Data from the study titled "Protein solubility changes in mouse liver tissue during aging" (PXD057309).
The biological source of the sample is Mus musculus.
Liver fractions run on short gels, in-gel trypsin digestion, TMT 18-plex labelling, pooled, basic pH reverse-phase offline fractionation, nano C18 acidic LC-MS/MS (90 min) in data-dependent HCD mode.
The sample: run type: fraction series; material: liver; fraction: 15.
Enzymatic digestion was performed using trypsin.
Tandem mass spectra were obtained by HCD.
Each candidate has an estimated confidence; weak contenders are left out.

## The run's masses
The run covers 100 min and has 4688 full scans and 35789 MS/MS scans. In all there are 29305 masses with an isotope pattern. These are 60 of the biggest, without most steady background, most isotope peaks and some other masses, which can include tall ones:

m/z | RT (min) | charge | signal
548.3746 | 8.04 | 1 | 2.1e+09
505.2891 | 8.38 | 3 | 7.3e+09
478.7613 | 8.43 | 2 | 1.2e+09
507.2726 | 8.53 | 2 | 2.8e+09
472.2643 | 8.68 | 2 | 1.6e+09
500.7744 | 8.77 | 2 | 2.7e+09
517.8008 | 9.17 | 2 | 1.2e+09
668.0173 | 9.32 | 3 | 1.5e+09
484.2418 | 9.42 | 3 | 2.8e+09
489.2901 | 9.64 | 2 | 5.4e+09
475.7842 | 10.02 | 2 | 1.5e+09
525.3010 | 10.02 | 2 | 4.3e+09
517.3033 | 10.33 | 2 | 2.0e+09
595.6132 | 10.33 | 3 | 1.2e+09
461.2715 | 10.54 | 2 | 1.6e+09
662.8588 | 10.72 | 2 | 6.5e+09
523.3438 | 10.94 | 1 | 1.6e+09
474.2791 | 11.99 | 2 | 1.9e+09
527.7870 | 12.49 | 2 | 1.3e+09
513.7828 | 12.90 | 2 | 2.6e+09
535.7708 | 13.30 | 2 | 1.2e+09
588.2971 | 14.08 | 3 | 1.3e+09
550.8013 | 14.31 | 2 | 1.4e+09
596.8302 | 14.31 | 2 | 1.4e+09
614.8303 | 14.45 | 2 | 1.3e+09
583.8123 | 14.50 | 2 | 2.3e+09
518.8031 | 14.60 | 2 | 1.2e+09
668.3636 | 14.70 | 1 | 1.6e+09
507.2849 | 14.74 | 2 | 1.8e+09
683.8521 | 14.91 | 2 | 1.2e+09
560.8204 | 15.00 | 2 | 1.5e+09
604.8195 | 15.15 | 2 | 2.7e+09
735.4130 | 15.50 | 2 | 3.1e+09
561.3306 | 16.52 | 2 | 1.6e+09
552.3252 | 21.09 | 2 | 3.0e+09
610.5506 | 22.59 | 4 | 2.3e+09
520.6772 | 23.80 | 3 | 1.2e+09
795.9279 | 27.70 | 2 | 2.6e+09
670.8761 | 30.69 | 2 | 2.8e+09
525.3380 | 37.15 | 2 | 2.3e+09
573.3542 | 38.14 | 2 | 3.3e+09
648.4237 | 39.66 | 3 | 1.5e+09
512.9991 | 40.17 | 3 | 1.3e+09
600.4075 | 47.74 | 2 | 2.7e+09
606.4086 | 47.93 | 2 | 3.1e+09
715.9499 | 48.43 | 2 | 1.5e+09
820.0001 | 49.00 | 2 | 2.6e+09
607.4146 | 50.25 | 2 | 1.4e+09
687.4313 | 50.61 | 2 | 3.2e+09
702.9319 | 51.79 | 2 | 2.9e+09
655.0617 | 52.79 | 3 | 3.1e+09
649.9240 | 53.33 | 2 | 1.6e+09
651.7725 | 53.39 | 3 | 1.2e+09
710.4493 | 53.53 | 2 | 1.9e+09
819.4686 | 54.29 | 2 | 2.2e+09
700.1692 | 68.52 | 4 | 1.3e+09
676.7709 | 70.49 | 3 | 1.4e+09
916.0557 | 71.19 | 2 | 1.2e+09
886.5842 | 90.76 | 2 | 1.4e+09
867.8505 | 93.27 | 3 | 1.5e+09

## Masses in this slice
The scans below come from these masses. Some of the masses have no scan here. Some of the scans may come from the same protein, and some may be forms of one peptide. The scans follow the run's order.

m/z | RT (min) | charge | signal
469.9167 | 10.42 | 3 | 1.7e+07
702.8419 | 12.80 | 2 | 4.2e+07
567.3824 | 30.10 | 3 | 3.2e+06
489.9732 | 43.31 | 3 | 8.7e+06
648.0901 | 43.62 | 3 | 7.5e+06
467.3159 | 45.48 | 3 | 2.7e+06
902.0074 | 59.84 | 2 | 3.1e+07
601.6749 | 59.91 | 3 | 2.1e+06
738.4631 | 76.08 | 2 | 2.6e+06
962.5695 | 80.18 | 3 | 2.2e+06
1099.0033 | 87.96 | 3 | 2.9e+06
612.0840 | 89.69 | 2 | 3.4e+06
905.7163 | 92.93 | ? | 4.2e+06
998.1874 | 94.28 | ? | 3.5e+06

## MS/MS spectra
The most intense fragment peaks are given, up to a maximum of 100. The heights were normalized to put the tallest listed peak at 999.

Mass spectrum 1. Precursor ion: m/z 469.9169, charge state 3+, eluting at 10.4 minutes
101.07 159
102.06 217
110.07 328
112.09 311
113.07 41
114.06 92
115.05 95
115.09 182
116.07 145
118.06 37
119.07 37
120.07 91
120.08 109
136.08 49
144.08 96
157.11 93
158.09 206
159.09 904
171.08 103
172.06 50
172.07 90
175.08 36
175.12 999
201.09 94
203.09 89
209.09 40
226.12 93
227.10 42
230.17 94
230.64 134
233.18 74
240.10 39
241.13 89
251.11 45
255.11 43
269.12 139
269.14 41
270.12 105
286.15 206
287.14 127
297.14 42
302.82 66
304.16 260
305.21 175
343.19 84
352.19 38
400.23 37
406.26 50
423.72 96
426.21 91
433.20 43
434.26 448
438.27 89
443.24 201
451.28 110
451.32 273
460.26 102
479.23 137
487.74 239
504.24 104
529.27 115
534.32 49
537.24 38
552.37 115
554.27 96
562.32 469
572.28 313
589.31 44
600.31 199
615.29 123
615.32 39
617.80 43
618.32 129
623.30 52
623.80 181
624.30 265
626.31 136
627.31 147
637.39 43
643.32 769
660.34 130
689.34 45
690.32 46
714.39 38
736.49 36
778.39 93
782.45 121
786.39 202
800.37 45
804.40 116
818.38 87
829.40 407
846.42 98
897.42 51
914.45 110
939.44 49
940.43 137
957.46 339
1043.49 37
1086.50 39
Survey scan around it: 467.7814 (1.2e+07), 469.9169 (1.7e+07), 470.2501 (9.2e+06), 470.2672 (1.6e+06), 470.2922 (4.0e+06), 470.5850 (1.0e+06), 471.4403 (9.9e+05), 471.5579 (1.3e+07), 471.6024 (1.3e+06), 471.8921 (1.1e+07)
Call: (tmtpro)-EQWAERER
Conf.: 99%
Peak labels: 101.07 [imm Q]; 102.06 [imm E]; 112.09 [imm R-NH3]; 157.11 [y1-H2O]; 158.09 [y1-NH3]; 159.09 [imm W]; 175.12 [y1]; 201.09 [AE internal]; 230.64 [y3²⁺]; 286.15 [y2-H2O]; 287.14 [y2-NH3]; 304.16 [y2]; 305.21 [whole tag]; 406.26 [a1]; 423.72 [y6²⁺]; 434.26 [b1]; 443.24 [y3-NH3]; 460.26 [y3]; 479.23 [y7-NH3²⁺]; 487.74 [y7²⁺]; 534.32 [a2]; 562.32 [b2]; 572.28 [y4-NH3]; 589.31 [y4]; 643.32 [y5-NH3]; 660.34 [y5]; 829.40 [y6-NH3]; 846.42 [y6]; 957.46 [y7-NH3]

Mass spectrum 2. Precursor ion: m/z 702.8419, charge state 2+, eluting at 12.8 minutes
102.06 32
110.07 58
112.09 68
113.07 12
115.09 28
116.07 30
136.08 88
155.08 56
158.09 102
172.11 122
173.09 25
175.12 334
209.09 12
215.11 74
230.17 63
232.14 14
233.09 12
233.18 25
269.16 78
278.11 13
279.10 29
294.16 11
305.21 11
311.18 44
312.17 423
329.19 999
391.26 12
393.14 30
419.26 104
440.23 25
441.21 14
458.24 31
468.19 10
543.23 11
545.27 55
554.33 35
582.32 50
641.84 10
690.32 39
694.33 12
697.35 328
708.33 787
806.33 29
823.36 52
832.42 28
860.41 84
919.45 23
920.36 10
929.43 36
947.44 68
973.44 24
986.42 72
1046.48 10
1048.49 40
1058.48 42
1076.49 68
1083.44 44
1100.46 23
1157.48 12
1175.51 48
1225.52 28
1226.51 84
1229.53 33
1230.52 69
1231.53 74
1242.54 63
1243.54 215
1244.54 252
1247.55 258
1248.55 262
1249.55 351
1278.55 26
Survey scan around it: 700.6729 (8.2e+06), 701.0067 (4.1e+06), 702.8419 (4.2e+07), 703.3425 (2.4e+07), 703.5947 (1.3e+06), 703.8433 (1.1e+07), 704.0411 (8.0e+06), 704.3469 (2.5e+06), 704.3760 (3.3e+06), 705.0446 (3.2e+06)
Call: (tmtpro)-NYDYSEPGR
Conf.: 99%
Peak labels: 102.06 [imm E]; 112.09 [imm R-NH3]; 136.08 [imm Y]; 155.08 [PG internal]; 158.09 [y1-NH3]; 175.12 [y1]; 215.11 [y2-NH3]; 232.14 [y2]; 279.10 [YD internal]; 305.21 [whole tag]; 311.18 [y3-H2O]; 312.17 [y3-NH3]; 329.19 [y3]; 391.26 [a1]; 419.26 [b1]; 440.23 [y4-H2O]; 441.21 [y4-NH3]; 458.24 [y4]; 545.27 [y5]; 554.33 [a2]; 582.32 [b2]; 690.32 [y6-H2O]; 694.33 [precursor-NH3²⁺]; 697.35 [b3]; 708.33 [y6]; 806.33 [y7-NH3]; 823.36 [y7]; 832.42 [a4]; 860.41 [b4]; 919.45 [a5]; 929.43 [b5-H2O]; 947.44 [b5]; 986.42 [y8]; 1048.49 [a6]; 1058.48 [b6-H2O]; 1076.49 [b6]

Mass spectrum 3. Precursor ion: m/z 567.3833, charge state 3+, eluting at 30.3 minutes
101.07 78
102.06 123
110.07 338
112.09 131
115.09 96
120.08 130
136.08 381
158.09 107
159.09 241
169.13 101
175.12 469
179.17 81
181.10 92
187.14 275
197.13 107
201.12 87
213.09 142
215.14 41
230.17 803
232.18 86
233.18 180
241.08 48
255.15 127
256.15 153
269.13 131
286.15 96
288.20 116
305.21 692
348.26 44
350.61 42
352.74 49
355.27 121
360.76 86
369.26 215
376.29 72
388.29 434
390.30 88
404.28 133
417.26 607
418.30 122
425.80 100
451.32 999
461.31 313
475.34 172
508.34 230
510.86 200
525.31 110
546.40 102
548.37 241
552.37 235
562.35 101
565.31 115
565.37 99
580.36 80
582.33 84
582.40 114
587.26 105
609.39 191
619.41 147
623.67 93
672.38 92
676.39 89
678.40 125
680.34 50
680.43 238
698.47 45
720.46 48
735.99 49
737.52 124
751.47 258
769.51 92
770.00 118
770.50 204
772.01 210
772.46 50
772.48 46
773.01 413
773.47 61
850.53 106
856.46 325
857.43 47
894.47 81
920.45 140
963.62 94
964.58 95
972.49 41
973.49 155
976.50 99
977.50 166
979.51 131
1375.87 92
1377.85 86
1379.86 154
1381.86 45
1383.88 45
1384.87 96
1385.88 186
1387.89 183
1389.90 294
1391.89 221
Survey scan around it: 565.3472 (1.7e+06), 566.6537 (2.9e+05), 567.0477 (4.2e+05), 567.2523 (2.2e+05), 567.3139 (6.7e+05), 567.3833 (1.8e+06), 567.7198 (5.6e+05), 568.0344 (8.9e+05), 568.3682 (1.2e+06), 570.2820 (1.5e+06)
Call: (tmtpro)-K(tmtpro)LVAATGK(tmtpro)
Conf.: 99%
Peak labels: 305.21 [whole tag]; 369.26 [b1²⁺]; 425.80 [b2²⁺]; 451.32 [y1]; 475.34 [b3²⁺]; 508.34 [y2]; 510.86 [b4²⁺]; 609.39 [y3]; 680.43 [y4]; 737.52 [b1]; 751.47 [y5]; 850.53 [y6]; 963.62 [y7]

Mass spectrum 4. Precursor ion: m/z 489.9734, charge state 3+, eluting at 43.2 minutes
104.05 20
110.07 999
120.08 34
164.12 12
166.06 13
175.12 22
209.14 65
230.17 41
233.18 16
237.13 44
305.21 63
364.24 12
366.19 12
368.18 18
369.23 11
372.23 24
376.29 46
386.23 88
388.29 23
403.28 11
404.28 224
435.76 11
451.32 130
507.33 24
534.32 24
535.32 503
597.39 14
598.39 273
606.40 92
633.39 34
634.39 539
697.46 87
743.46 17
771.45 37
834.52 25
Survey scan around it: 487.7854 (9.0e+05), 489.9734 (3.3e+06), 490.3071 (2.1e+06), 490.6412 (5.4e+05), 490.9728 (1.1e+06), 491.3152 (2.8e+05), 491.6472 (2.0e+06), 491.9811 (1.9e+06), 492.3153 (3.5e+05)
Call: (tmtpro)-VMVHVFK(tmtpro)
Conf.: 99%
Peak labels: 104.05 [imm M]; 110.07 [imm H]; 120.08 [imm F]; 209.14 [VH-CO internal]; 237.13 [VH internal]; 305.21 [whole tag]; 368.18 [MVH internal]; 376.29 [a1]; 386.23 [b4²⁺]; 404.28 [b1]; 435.76 [b5²⁺]; 451.32 [y1]; 507.33 [a2]; 535.32 [b2]; 598.39 [y2]; 606.40 [a3]; 634.39 [b3]; 697.46 [y3]; 743.46 [a4]; 771.45 [b4]; 834.52 [y4]

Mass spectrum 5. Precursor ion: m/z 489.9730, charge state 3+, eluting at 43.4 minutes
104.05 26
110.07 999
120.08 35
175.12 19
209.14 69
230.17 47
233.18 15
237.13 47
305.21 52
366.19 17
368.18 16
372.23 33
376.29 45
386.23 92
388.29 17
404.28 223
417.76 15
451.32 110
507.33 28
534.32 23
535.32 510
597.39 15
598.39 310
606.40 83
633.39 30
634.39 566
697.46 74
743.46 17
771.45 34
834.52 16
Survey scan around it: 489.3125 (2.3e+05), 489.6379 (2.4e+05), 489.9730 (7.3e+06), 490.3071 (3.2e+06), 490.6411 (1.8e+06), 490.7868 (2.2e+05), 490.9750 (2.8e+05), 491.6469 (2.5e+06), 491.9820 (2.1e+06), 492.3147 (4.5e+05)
The same precursor as scan 4 and at about the same time. The peaks in common include that scan's b2, b3, b4, b4²⁺, y1, y2, y3 and y4.
Call: (tmtpro)-VMVHVFK(tmtpro)
Conf.: 99%
Peak labels: 104.05 [imm M]; 110.07 [imm H]; 120.08 [imm F]; 209.14 [VH-CO internal]; 237.13 [VH internal]; 305.21 [whole tag]; 368.18 [MVH internal]; 376.29 [a1]; 386.23 [b4²⁺]; 404.28 [b1]; 417.76 [y4²⁺]; 451.32 [y1]; 507.33 [a2]; 535.32 [b2]; 598.39 [y2]; 606.40 [a3]; 634.39 [b3]; 697.46 [y3]; 743.46 [a4]; 771.45 [b4]; 834.52 [y4]

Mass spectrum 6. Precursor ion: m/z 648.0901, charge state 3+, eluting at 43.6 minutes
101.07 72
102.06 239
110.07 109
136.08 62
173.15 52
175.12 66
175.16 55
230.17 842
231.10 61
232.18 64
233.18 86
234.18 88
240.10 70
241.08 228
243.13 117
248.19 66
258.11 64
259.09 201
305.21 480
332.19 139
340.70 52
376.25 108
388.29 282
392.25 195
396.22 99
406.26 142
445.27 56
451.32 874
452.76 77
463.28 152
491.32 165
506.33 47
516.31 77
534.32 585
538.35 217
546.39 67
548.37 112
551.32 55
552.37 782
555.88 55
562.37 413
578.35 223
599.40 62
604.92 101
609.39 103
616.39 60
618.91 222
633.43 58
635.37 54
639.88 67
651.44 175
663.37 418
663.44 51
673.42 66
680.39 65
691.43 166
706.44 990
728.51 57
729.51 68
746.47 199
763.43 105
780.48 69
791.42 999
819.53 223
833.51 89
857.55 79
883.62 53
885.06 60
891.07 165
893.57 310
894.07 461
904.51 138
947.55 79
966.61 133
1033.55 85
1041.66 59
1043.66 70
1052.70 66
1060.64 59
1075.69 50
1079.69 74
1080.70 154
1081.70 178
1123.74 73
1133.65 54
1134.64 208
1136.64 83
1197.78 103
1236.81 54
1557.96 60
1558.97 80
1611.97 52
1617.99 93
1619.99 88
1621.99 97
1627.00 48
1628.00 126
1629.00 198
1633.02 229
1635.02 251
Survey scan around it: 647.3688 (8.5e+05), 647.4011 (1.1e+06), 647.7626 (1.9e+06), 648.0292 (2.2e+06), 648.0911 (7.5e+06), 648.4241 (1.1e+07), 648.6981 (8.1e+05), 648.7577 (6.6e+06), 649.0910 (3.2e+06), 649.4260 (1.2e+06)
Call: (tmtpro)-SVSIK(tmtpro)IPASK(tmtpro)
Conf.: 99%
Peak labels: 305.21 [whole tag]; 392.25 [b1]; 451.32 [y1]; 491.32 [b2]; 538.35 [y2]; 562.37 [b5²⁺]; 578.35 [b3]; 609.39 [y3]; 618.91 [b6²⁺]; 633.43 [SIK(tmtpro) internal]; 663.44 [a4]; 673.42 [b4-H2O]; 691.43 [b4]; 706.44 [y4]; 746.47 [b9²⁺]; 819.53 [y5]; 1123.74 [b5]; 1236.81 [b6]
Probable second peptide in the scan: (tmtpro)-TQLVSNLK(tmtpro)K(tmtpro), charge 3, m/z 648.42; its peaks: 534.32 [b2]; 833.51 [b5]; 883.62 [y2]; 947.55 [b6]; 1060.64 [b7]; 1197.78 [y5]

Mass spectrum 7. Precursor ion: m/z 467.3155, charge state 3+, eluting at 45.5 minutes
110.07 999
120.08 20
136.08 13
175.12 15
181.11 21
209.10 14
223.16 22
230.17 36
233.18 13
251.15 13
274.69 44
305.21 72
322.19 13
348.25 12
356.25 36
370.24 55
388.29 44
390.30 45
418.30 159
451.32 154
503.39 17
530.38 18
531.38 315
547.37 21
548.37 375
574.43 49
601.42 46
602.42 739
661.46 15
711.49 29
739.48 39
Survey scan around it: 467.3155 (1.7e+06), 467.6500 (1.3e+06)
Call: (tmtpro)-LLAHLPK(tmtpro)
Conf.: 99%
Peak labels: 110.07 [imm H]; 181.11 [AH-CO internal]; 209.10 [AH internal]; 223.16 [HL-CO internal]; 251.15 [HL internal]; 274.69 [y2²⁺]; 305.21 [whole tag]; 322.19 [LAH internal]; 370.24 [b4²⁺]; 390.30 [a1]; 418.30 [b1]; 451.32 [y1]; 503.39 [a2]; 531.38 [b2]; 548.37 [y2]; 574.43 [a3]; 602.42 [b3]; 661.46 [y3]; 711.49 [a4]; 739.48 [b4]

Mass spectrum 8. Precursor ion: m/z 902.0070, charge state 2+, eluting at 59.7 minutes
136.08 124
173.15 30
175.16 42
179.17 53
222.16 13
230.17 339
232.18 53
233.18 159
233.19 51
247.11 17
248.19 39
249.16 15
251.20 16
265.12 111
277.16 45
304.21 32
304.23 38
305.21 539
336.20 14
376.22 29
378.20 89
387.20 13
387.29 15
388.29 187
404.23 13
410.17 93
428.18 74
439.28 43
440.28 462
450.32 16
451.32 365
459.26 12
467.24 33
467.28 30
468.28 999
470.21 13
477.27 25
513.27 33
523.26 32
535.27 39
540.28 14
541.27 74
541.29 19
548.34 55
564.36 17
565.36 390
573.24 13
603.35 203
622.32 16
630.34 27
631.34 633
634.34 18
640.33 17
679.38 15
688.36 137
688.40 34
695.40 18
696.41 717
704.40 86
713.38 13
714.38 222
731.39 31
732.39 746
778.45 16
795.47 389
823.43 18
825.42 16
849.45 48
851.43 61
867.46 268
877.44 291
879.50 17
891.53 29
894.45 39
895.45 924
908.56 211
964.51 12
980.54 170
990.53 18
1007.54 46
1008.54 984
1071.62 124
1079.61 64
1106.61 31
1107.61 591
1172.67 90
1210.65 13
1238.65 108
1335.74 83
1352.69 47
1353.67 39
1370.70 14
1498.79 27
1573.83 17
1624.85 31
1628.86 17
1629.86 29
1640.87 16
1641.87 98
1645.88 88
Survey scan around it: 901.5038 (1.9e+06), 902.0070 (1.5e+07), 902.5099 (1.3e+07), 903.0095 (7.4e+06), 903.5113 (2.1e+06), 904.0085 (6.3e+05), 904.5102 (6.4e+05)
Call: (tmtpro)-YYTYLVMNK(tmtpro)
Conf.: 99%
Peak labels: 136.08 [imm Y]; 247.11 [YT-H2O internal]; 249.16 [YL-CO internal]; 265.12 [YT internal]; 277.16 [YL internal]; 305.21 [whole tag]; 376.22 [YLV internal]; 378.20 [TYL internal]; 410.17 [YTY-H2O internal]; 428.18 [YTY internal]; 440.28 [a1]; 451.32 [y1]; 468.28 [b1]; 477.27 [TYLV internal]; 541.27 [YTYL internal]; 548.34 [y2-NH3]; 565.36 [y2]; 603.35 [a2]; 631.34 [b2]; 679.38 [y3-NH3]; 696.41 [y3]; 704.40 [a3]; 714.38 [b3-H2O]; 732.39 [b3]; 778.45 [y4-NH3]; 795.47 [y4]; 867.46 [a4]; 877.44 [b4-H2O]; 891.53 [y5-NH3]; 895.45 [b4]; 908.56 [y5]; 980.54 [a5]; 990.53 [b5-H2O]; 1008.54 [b5]; 1071.62 [y6]; 1079.61 [a6]; 1107.61 [b6]; 1172.67 [y7]; 1210.65 [a7]; 1238.65 [b7]; 1335.74 [y8]; 1352.69 [b8]

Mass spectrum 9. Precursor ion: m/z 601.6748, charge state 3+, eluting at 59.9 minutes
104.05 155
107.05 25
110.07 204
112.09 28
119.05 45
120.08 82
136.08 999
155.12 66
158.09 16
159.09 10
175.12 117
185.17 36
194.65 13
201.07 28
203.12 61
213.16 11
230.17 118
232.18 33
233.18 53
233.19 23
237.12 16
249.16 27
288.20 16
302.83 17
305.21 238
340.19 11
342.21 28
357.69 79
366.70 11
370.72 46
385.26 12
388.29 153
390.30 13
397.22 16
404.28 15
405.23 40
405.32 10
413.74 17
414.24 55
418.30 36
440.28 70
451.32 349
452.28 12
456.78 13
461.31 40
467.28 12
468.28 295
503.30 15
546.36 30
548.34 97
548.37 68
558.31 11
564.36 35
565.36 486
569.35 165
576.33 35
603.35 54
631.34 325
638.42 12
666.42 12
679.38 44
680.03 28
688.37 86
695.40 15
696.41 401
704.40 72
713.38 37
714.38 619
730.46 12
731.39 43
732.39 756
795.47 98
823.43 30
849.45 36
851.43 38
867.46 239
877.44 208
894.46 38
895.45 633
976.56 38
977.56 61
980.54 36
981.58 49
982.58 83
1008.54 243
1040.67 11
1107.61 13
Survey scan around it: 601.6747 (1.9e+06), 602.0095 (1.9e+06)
Same neutral mass as scan 8, in a different charge state and at about the same time. Shared peaks include that scan's b3, b4, b5, b6, y1, y2, y3 and y4.
Call: (tmtpro)-YYTYLVMNK(tmtpro)
Conf.: 99%
Peak labels: 104.05 [imm M]; 136.08 [imm Y]; 185.17 [LV-CO internal]; 213.16 [LV internal]; 305.21 [whole tag]; 340.19 [y3-NH3²⁺]; 440.28 [a1]; 451.32 [y1]; 468.28 [b1]; 548.34 [y2-NH3]; 565.36 [y2]; 603.35 [a2]; 631.34 [b2]; 679.38 [y3-NH3]; 696.41 [y3]; 704.40 [a3]; 714.38 [b3-H2O]; 732.39 [b3]; 795.47 [y4]; 867.46 [a4]; 877.44 [b4-H2O]; 895.45 [b4]; 980.54 [a5]; 1008.54 [b5]; 1107.61 [b6]

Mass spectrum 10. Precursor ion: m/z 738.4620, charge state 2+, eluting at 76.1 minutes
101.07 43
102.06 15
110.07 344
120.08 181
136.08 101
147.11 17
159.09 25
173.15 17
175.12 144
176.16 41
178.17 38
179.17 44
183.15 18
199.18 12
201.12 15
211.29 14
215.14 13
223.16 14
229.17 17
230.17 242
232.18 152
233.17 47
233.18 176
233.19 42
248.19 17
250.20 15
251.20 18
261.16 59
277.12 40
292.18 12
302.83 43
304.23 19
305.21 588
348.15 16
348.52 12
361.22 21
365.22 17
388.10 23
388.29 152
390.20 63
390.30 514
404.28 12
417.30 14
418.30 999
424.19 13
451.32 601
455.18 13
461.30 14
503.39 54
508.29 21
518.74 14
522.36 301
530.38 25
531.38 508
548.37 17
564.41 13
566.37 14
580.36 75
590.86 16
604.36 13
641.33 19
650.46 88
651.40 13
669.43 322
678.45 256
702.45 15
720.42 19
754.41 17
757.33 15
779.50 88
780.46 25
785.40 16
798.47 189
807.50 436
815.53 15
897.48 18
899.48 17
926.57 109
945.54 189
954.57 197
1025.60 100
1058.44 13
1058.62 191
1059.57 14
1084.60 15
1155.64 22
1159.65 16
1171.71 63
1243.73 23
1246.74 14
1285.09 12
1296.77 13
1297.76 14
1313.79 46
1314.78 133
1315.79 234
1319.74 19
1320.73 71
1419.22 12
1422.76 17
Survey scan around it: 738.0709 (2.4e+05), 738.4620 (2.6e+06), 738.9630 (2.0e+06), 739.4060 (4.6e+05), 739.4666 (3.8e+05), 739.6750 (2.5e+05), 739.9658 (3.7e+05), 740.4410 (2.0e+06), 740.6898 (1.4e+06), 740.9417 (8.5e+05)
Call: (tmtpro)-ILFEFAK(tmtpro)
Conf.: 99%
Peak labels: 102.06 [imm E]; 120.08 [imm F]; 233.17 [LF-CO internal]; 261.16 [LF internal]; 277.12 [FE internal]; 305.21 [whole tag]; 348.15 [EFA internal]; 390.20 [LFE internal]; 390.30 [a1]; 418.30 [b1]; 424.19 [FEF internal]; 451.32 [y1]; 503.39 [a2]; 522.36 [y2]; 531.38 [b2]; 650.46 [a3]; 669.43 [y3]; 678.45 [b3]; 779.50 [a4]; 780.46 [y4-H2O]; 798.47 [y4]; 807.50 [b4]; 926.57 [a5]; 945.54 [y5]; 954.57 [b5]; 1025.60 [b6]; 1058.62 [y6]

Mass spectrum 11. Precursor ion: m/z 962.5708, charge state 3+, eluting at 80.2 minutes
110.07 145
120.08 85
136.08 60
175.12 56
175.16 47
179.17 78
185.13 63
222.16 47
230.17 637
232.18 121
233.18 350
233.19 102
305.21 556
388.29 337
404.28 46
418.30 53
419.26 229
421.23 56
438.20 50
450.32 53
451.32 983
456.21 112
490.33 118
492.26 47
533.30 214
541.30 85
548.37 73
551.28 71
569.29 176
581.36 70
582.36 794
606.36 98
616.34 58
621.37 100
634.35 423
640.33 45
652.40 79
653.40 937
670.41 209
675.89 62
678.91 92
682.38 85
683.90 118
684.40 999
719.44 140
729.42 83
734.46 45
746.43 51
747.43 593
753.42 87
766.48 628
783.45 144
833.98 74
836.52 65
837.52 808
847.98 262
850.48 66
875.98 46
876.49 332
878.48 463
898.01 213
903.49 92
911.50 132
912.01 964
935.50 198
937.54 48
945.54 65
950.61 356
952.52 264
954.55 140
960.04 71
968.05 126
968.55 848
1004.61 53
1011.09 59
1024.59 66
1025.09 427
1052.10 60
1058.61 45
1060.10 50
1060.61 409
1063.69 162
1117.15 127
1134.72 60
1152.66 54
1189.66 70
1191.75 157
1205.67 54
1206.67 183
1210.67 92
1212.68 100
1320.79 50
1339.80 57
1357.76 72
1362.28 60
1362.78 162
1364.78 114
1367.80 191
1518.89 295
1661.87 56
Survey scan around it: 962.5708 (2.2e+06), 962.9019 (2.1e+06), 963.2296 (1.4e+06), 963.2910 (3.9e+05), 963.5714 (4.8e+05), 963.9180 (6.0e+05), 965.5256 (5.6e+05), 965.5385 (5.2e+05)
Call: (tmtpro)-NNTLMGK(tmtpro)PTEGALIALAMK(tmtpro)
Conf.: 99%
Peak labels: 185.13 [AL internal]; 305.21 [whole tag]; 419.26 [b1]; 451.32 [y1]; 456.21 [PTEGA internal]; 490.33 [GK(tmtpro) internal]; 533.30 [b2]; 569.29 [PTEGAL internal]; 582.36 [y2]; 606.36 [a3]; 616.34 [b3-H2O]; 621.37 [MGK(tmtpro) internal]; 634.35 [b3]; 653.40 [y3]; 675.89 [b7-NH3²⁺]; 684.40 [b7²⁺]; 719.44 [a4]; 729.42 [b4-H2O]; 734.46 [LMGK(tmtpro) internal]; 747.43 [b4]; 766.48 [y4]; 783.45 [b9²⁺]; 837.52 [y5]; 847.98 [b10²⁺]; 850.48 [a5]; 876.49 [b11²⁺]; 878.48 [b5]; 903.49 [b12-NH3²⁺]; 912.01 [b12²⁺]; 935.50 [b6]; 950.61 [y6]; 960.04 [b13-NH3²⁺]; 968.55 [b13²⁺]; 1004.61 [y14²⁺]; 1025.09 [b14²⁺]; 1052.10 [b15-NH3²⁺]; 1060.61 [b15²⁺]; 1063.69 [y7]; 1117.15 [b16²⁺]; 1134.72 [y8]; 1152.66 [b17²⁺]; 1191.75 [y9]; 1320.79 [y10]; 1339.80 [a7]; 1367.80 [b7]; 1518.89 [y12]

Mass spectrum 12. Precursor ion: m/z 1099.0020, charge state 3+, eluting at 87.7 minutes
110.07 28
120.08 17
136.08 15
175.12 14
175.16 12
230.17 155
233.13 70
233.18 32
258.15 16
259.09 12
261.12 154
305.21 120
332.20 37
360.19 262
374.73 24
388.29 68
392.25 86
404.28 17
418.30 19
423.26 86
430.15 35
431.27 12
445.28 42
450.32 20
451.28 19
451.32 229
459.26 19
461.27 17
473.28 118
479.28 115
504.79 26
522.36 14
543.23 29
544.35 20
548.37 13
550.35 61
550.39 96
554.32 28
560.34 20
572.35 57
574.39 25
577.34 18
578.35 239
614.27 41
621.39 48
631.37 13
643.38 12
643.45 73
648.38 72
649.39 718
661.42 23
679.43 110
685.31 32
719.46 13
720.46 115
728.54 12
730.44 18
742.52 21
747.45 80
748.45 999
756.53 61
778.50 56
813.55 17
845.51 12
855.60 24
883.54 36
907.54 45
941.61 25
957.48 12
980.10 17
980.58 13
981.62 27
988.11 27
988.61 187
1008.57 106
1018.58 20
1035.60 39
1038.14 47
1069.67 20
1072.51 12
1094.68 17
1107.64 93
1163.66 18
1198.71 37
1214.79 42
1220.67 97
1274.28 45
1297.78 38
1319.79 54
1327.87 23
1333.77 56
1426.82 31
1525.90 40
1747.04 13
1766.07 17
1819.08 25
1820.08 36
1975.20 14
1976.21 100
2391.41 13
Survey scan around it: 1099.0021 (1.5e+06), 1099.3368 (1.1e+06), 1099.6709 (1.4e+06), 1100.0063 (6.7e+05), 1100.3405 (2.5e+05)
Call: (tmtpro)-SSVAVPYVIVPLK(tmtpro)IGQQEVEVK(tmtpro)
Conf.: 99%
Peak labels: 136.08 [imm Y]; 233.13 [PY-CO internal]; 258.15 [SVA internal]; 261.12 [PY internal]; 305.21 [whole tag]; 360.19 [VPY internal]; 392.25 [b1]; 451.28 [a2]; 451.32 [y1]; 459.26 [VPYV internal]; 461.27 [b2-H2O]; 473.28 [PYVI internal]; 479.28 [b2]; 550.35 [a3]; 550.39 [y2]; 560.34 [b3-H2O]; 572.35 [PYVIV internal]; 578.35 [b3]; 621.39 [a4]; 631.37 [b4-H2O]; 643.45 [PLK(tmtpro) internal]; 649.39 [b4]; 661.42 [y3-H2O]; 679.43 [y3]; 720.46 [a5]; 730.44 [b5-H2O]; 742.52 [VPLK(tmtpro) internal]; 748.45 [b5]; 756.53 [PLK(tmtpro)I internal]; 778.50 [y4]; 813.55 [PLK(tmtpro)IG internal]; 845.51 [b6]; 883.54 [y10²⁺]; 907.54 [y5]; 941.61 [PLK(tmtpro)IGQ internal]; 980.10 [y12-NH3²⁺]; 980.58 [a7]; 981.62 [b13²⁺]; 988.61 [y12²⁺]; 1008.57 [b7]; 1018.58 [y6-NH3]; 1035.60 [y6]; 1094.68 [y14²⁺]; 1107.64 [b8]; 1163.66 [y7]; 1274.28 [y17²⁺]; 1319.79 [b10]; 1333.77 [y9]; 1766.07 [y10]; 1976.21 [y12]

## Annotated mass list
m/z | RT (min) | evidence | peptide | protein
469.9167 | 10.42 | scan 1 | (tmtpro)-EQWAERER | Acin1
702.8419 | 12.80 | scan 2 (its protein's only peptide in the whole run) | (tmtpro)-NYDYSEPGR | Usp15 (rests on one peptide)
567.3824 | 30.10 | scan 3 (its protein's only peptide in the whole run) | (tmtpro)-K(tmtpro)LVAATGK(tmtpro) | Decr2 (rests on one peptide)
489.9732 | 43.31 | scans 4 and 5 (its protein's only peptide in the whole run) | (tmtpro)-VMVHVFK(tmtpro) | Mcl1 (rests on one peptide)
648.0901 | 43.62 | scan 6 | (tmtpro)-SVSIK(tmtpro)IPASK(tmtpro) | C3
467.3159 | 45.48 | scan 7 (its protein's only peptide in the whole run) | (tmtpro)-LLAHLPK(tmtpro) | Pde7b (rests on one peptide)
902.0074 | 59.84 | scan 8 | (tmtpro)-YYTYLVMNK(tmtpro) | C3
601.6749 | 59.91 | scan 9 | (tmtpro)-YYTYLVMNK(tmtpro) | C3
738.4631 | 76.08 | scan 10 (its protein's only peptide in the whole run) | (tmtpro)-ILFEFAK(tmtpro) | Adcy9 (rests on one peptide)
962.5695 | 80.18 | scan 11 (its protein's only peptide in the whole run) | (tmtpro)-NNTLMGK(tmtpro)PTEGALIALAMK(tmtpro) | Atp2c1 (rests on one peptide)
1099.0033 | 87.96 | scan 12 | (tmtpro)-SSVAVPYVIVPLK(tmtpro)IGQQEVEVK(tmtpro) | C3
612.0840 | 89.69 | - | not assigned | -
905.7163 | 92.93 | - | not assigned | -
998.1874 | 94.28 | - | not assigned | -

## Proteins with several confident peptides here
- Scans 6, 8, 9 and 12: 3 peptides of Complement C3 (C3, P01027). These scans cover residues 86-95, 489-497 and 892-913 of its 1663 residues.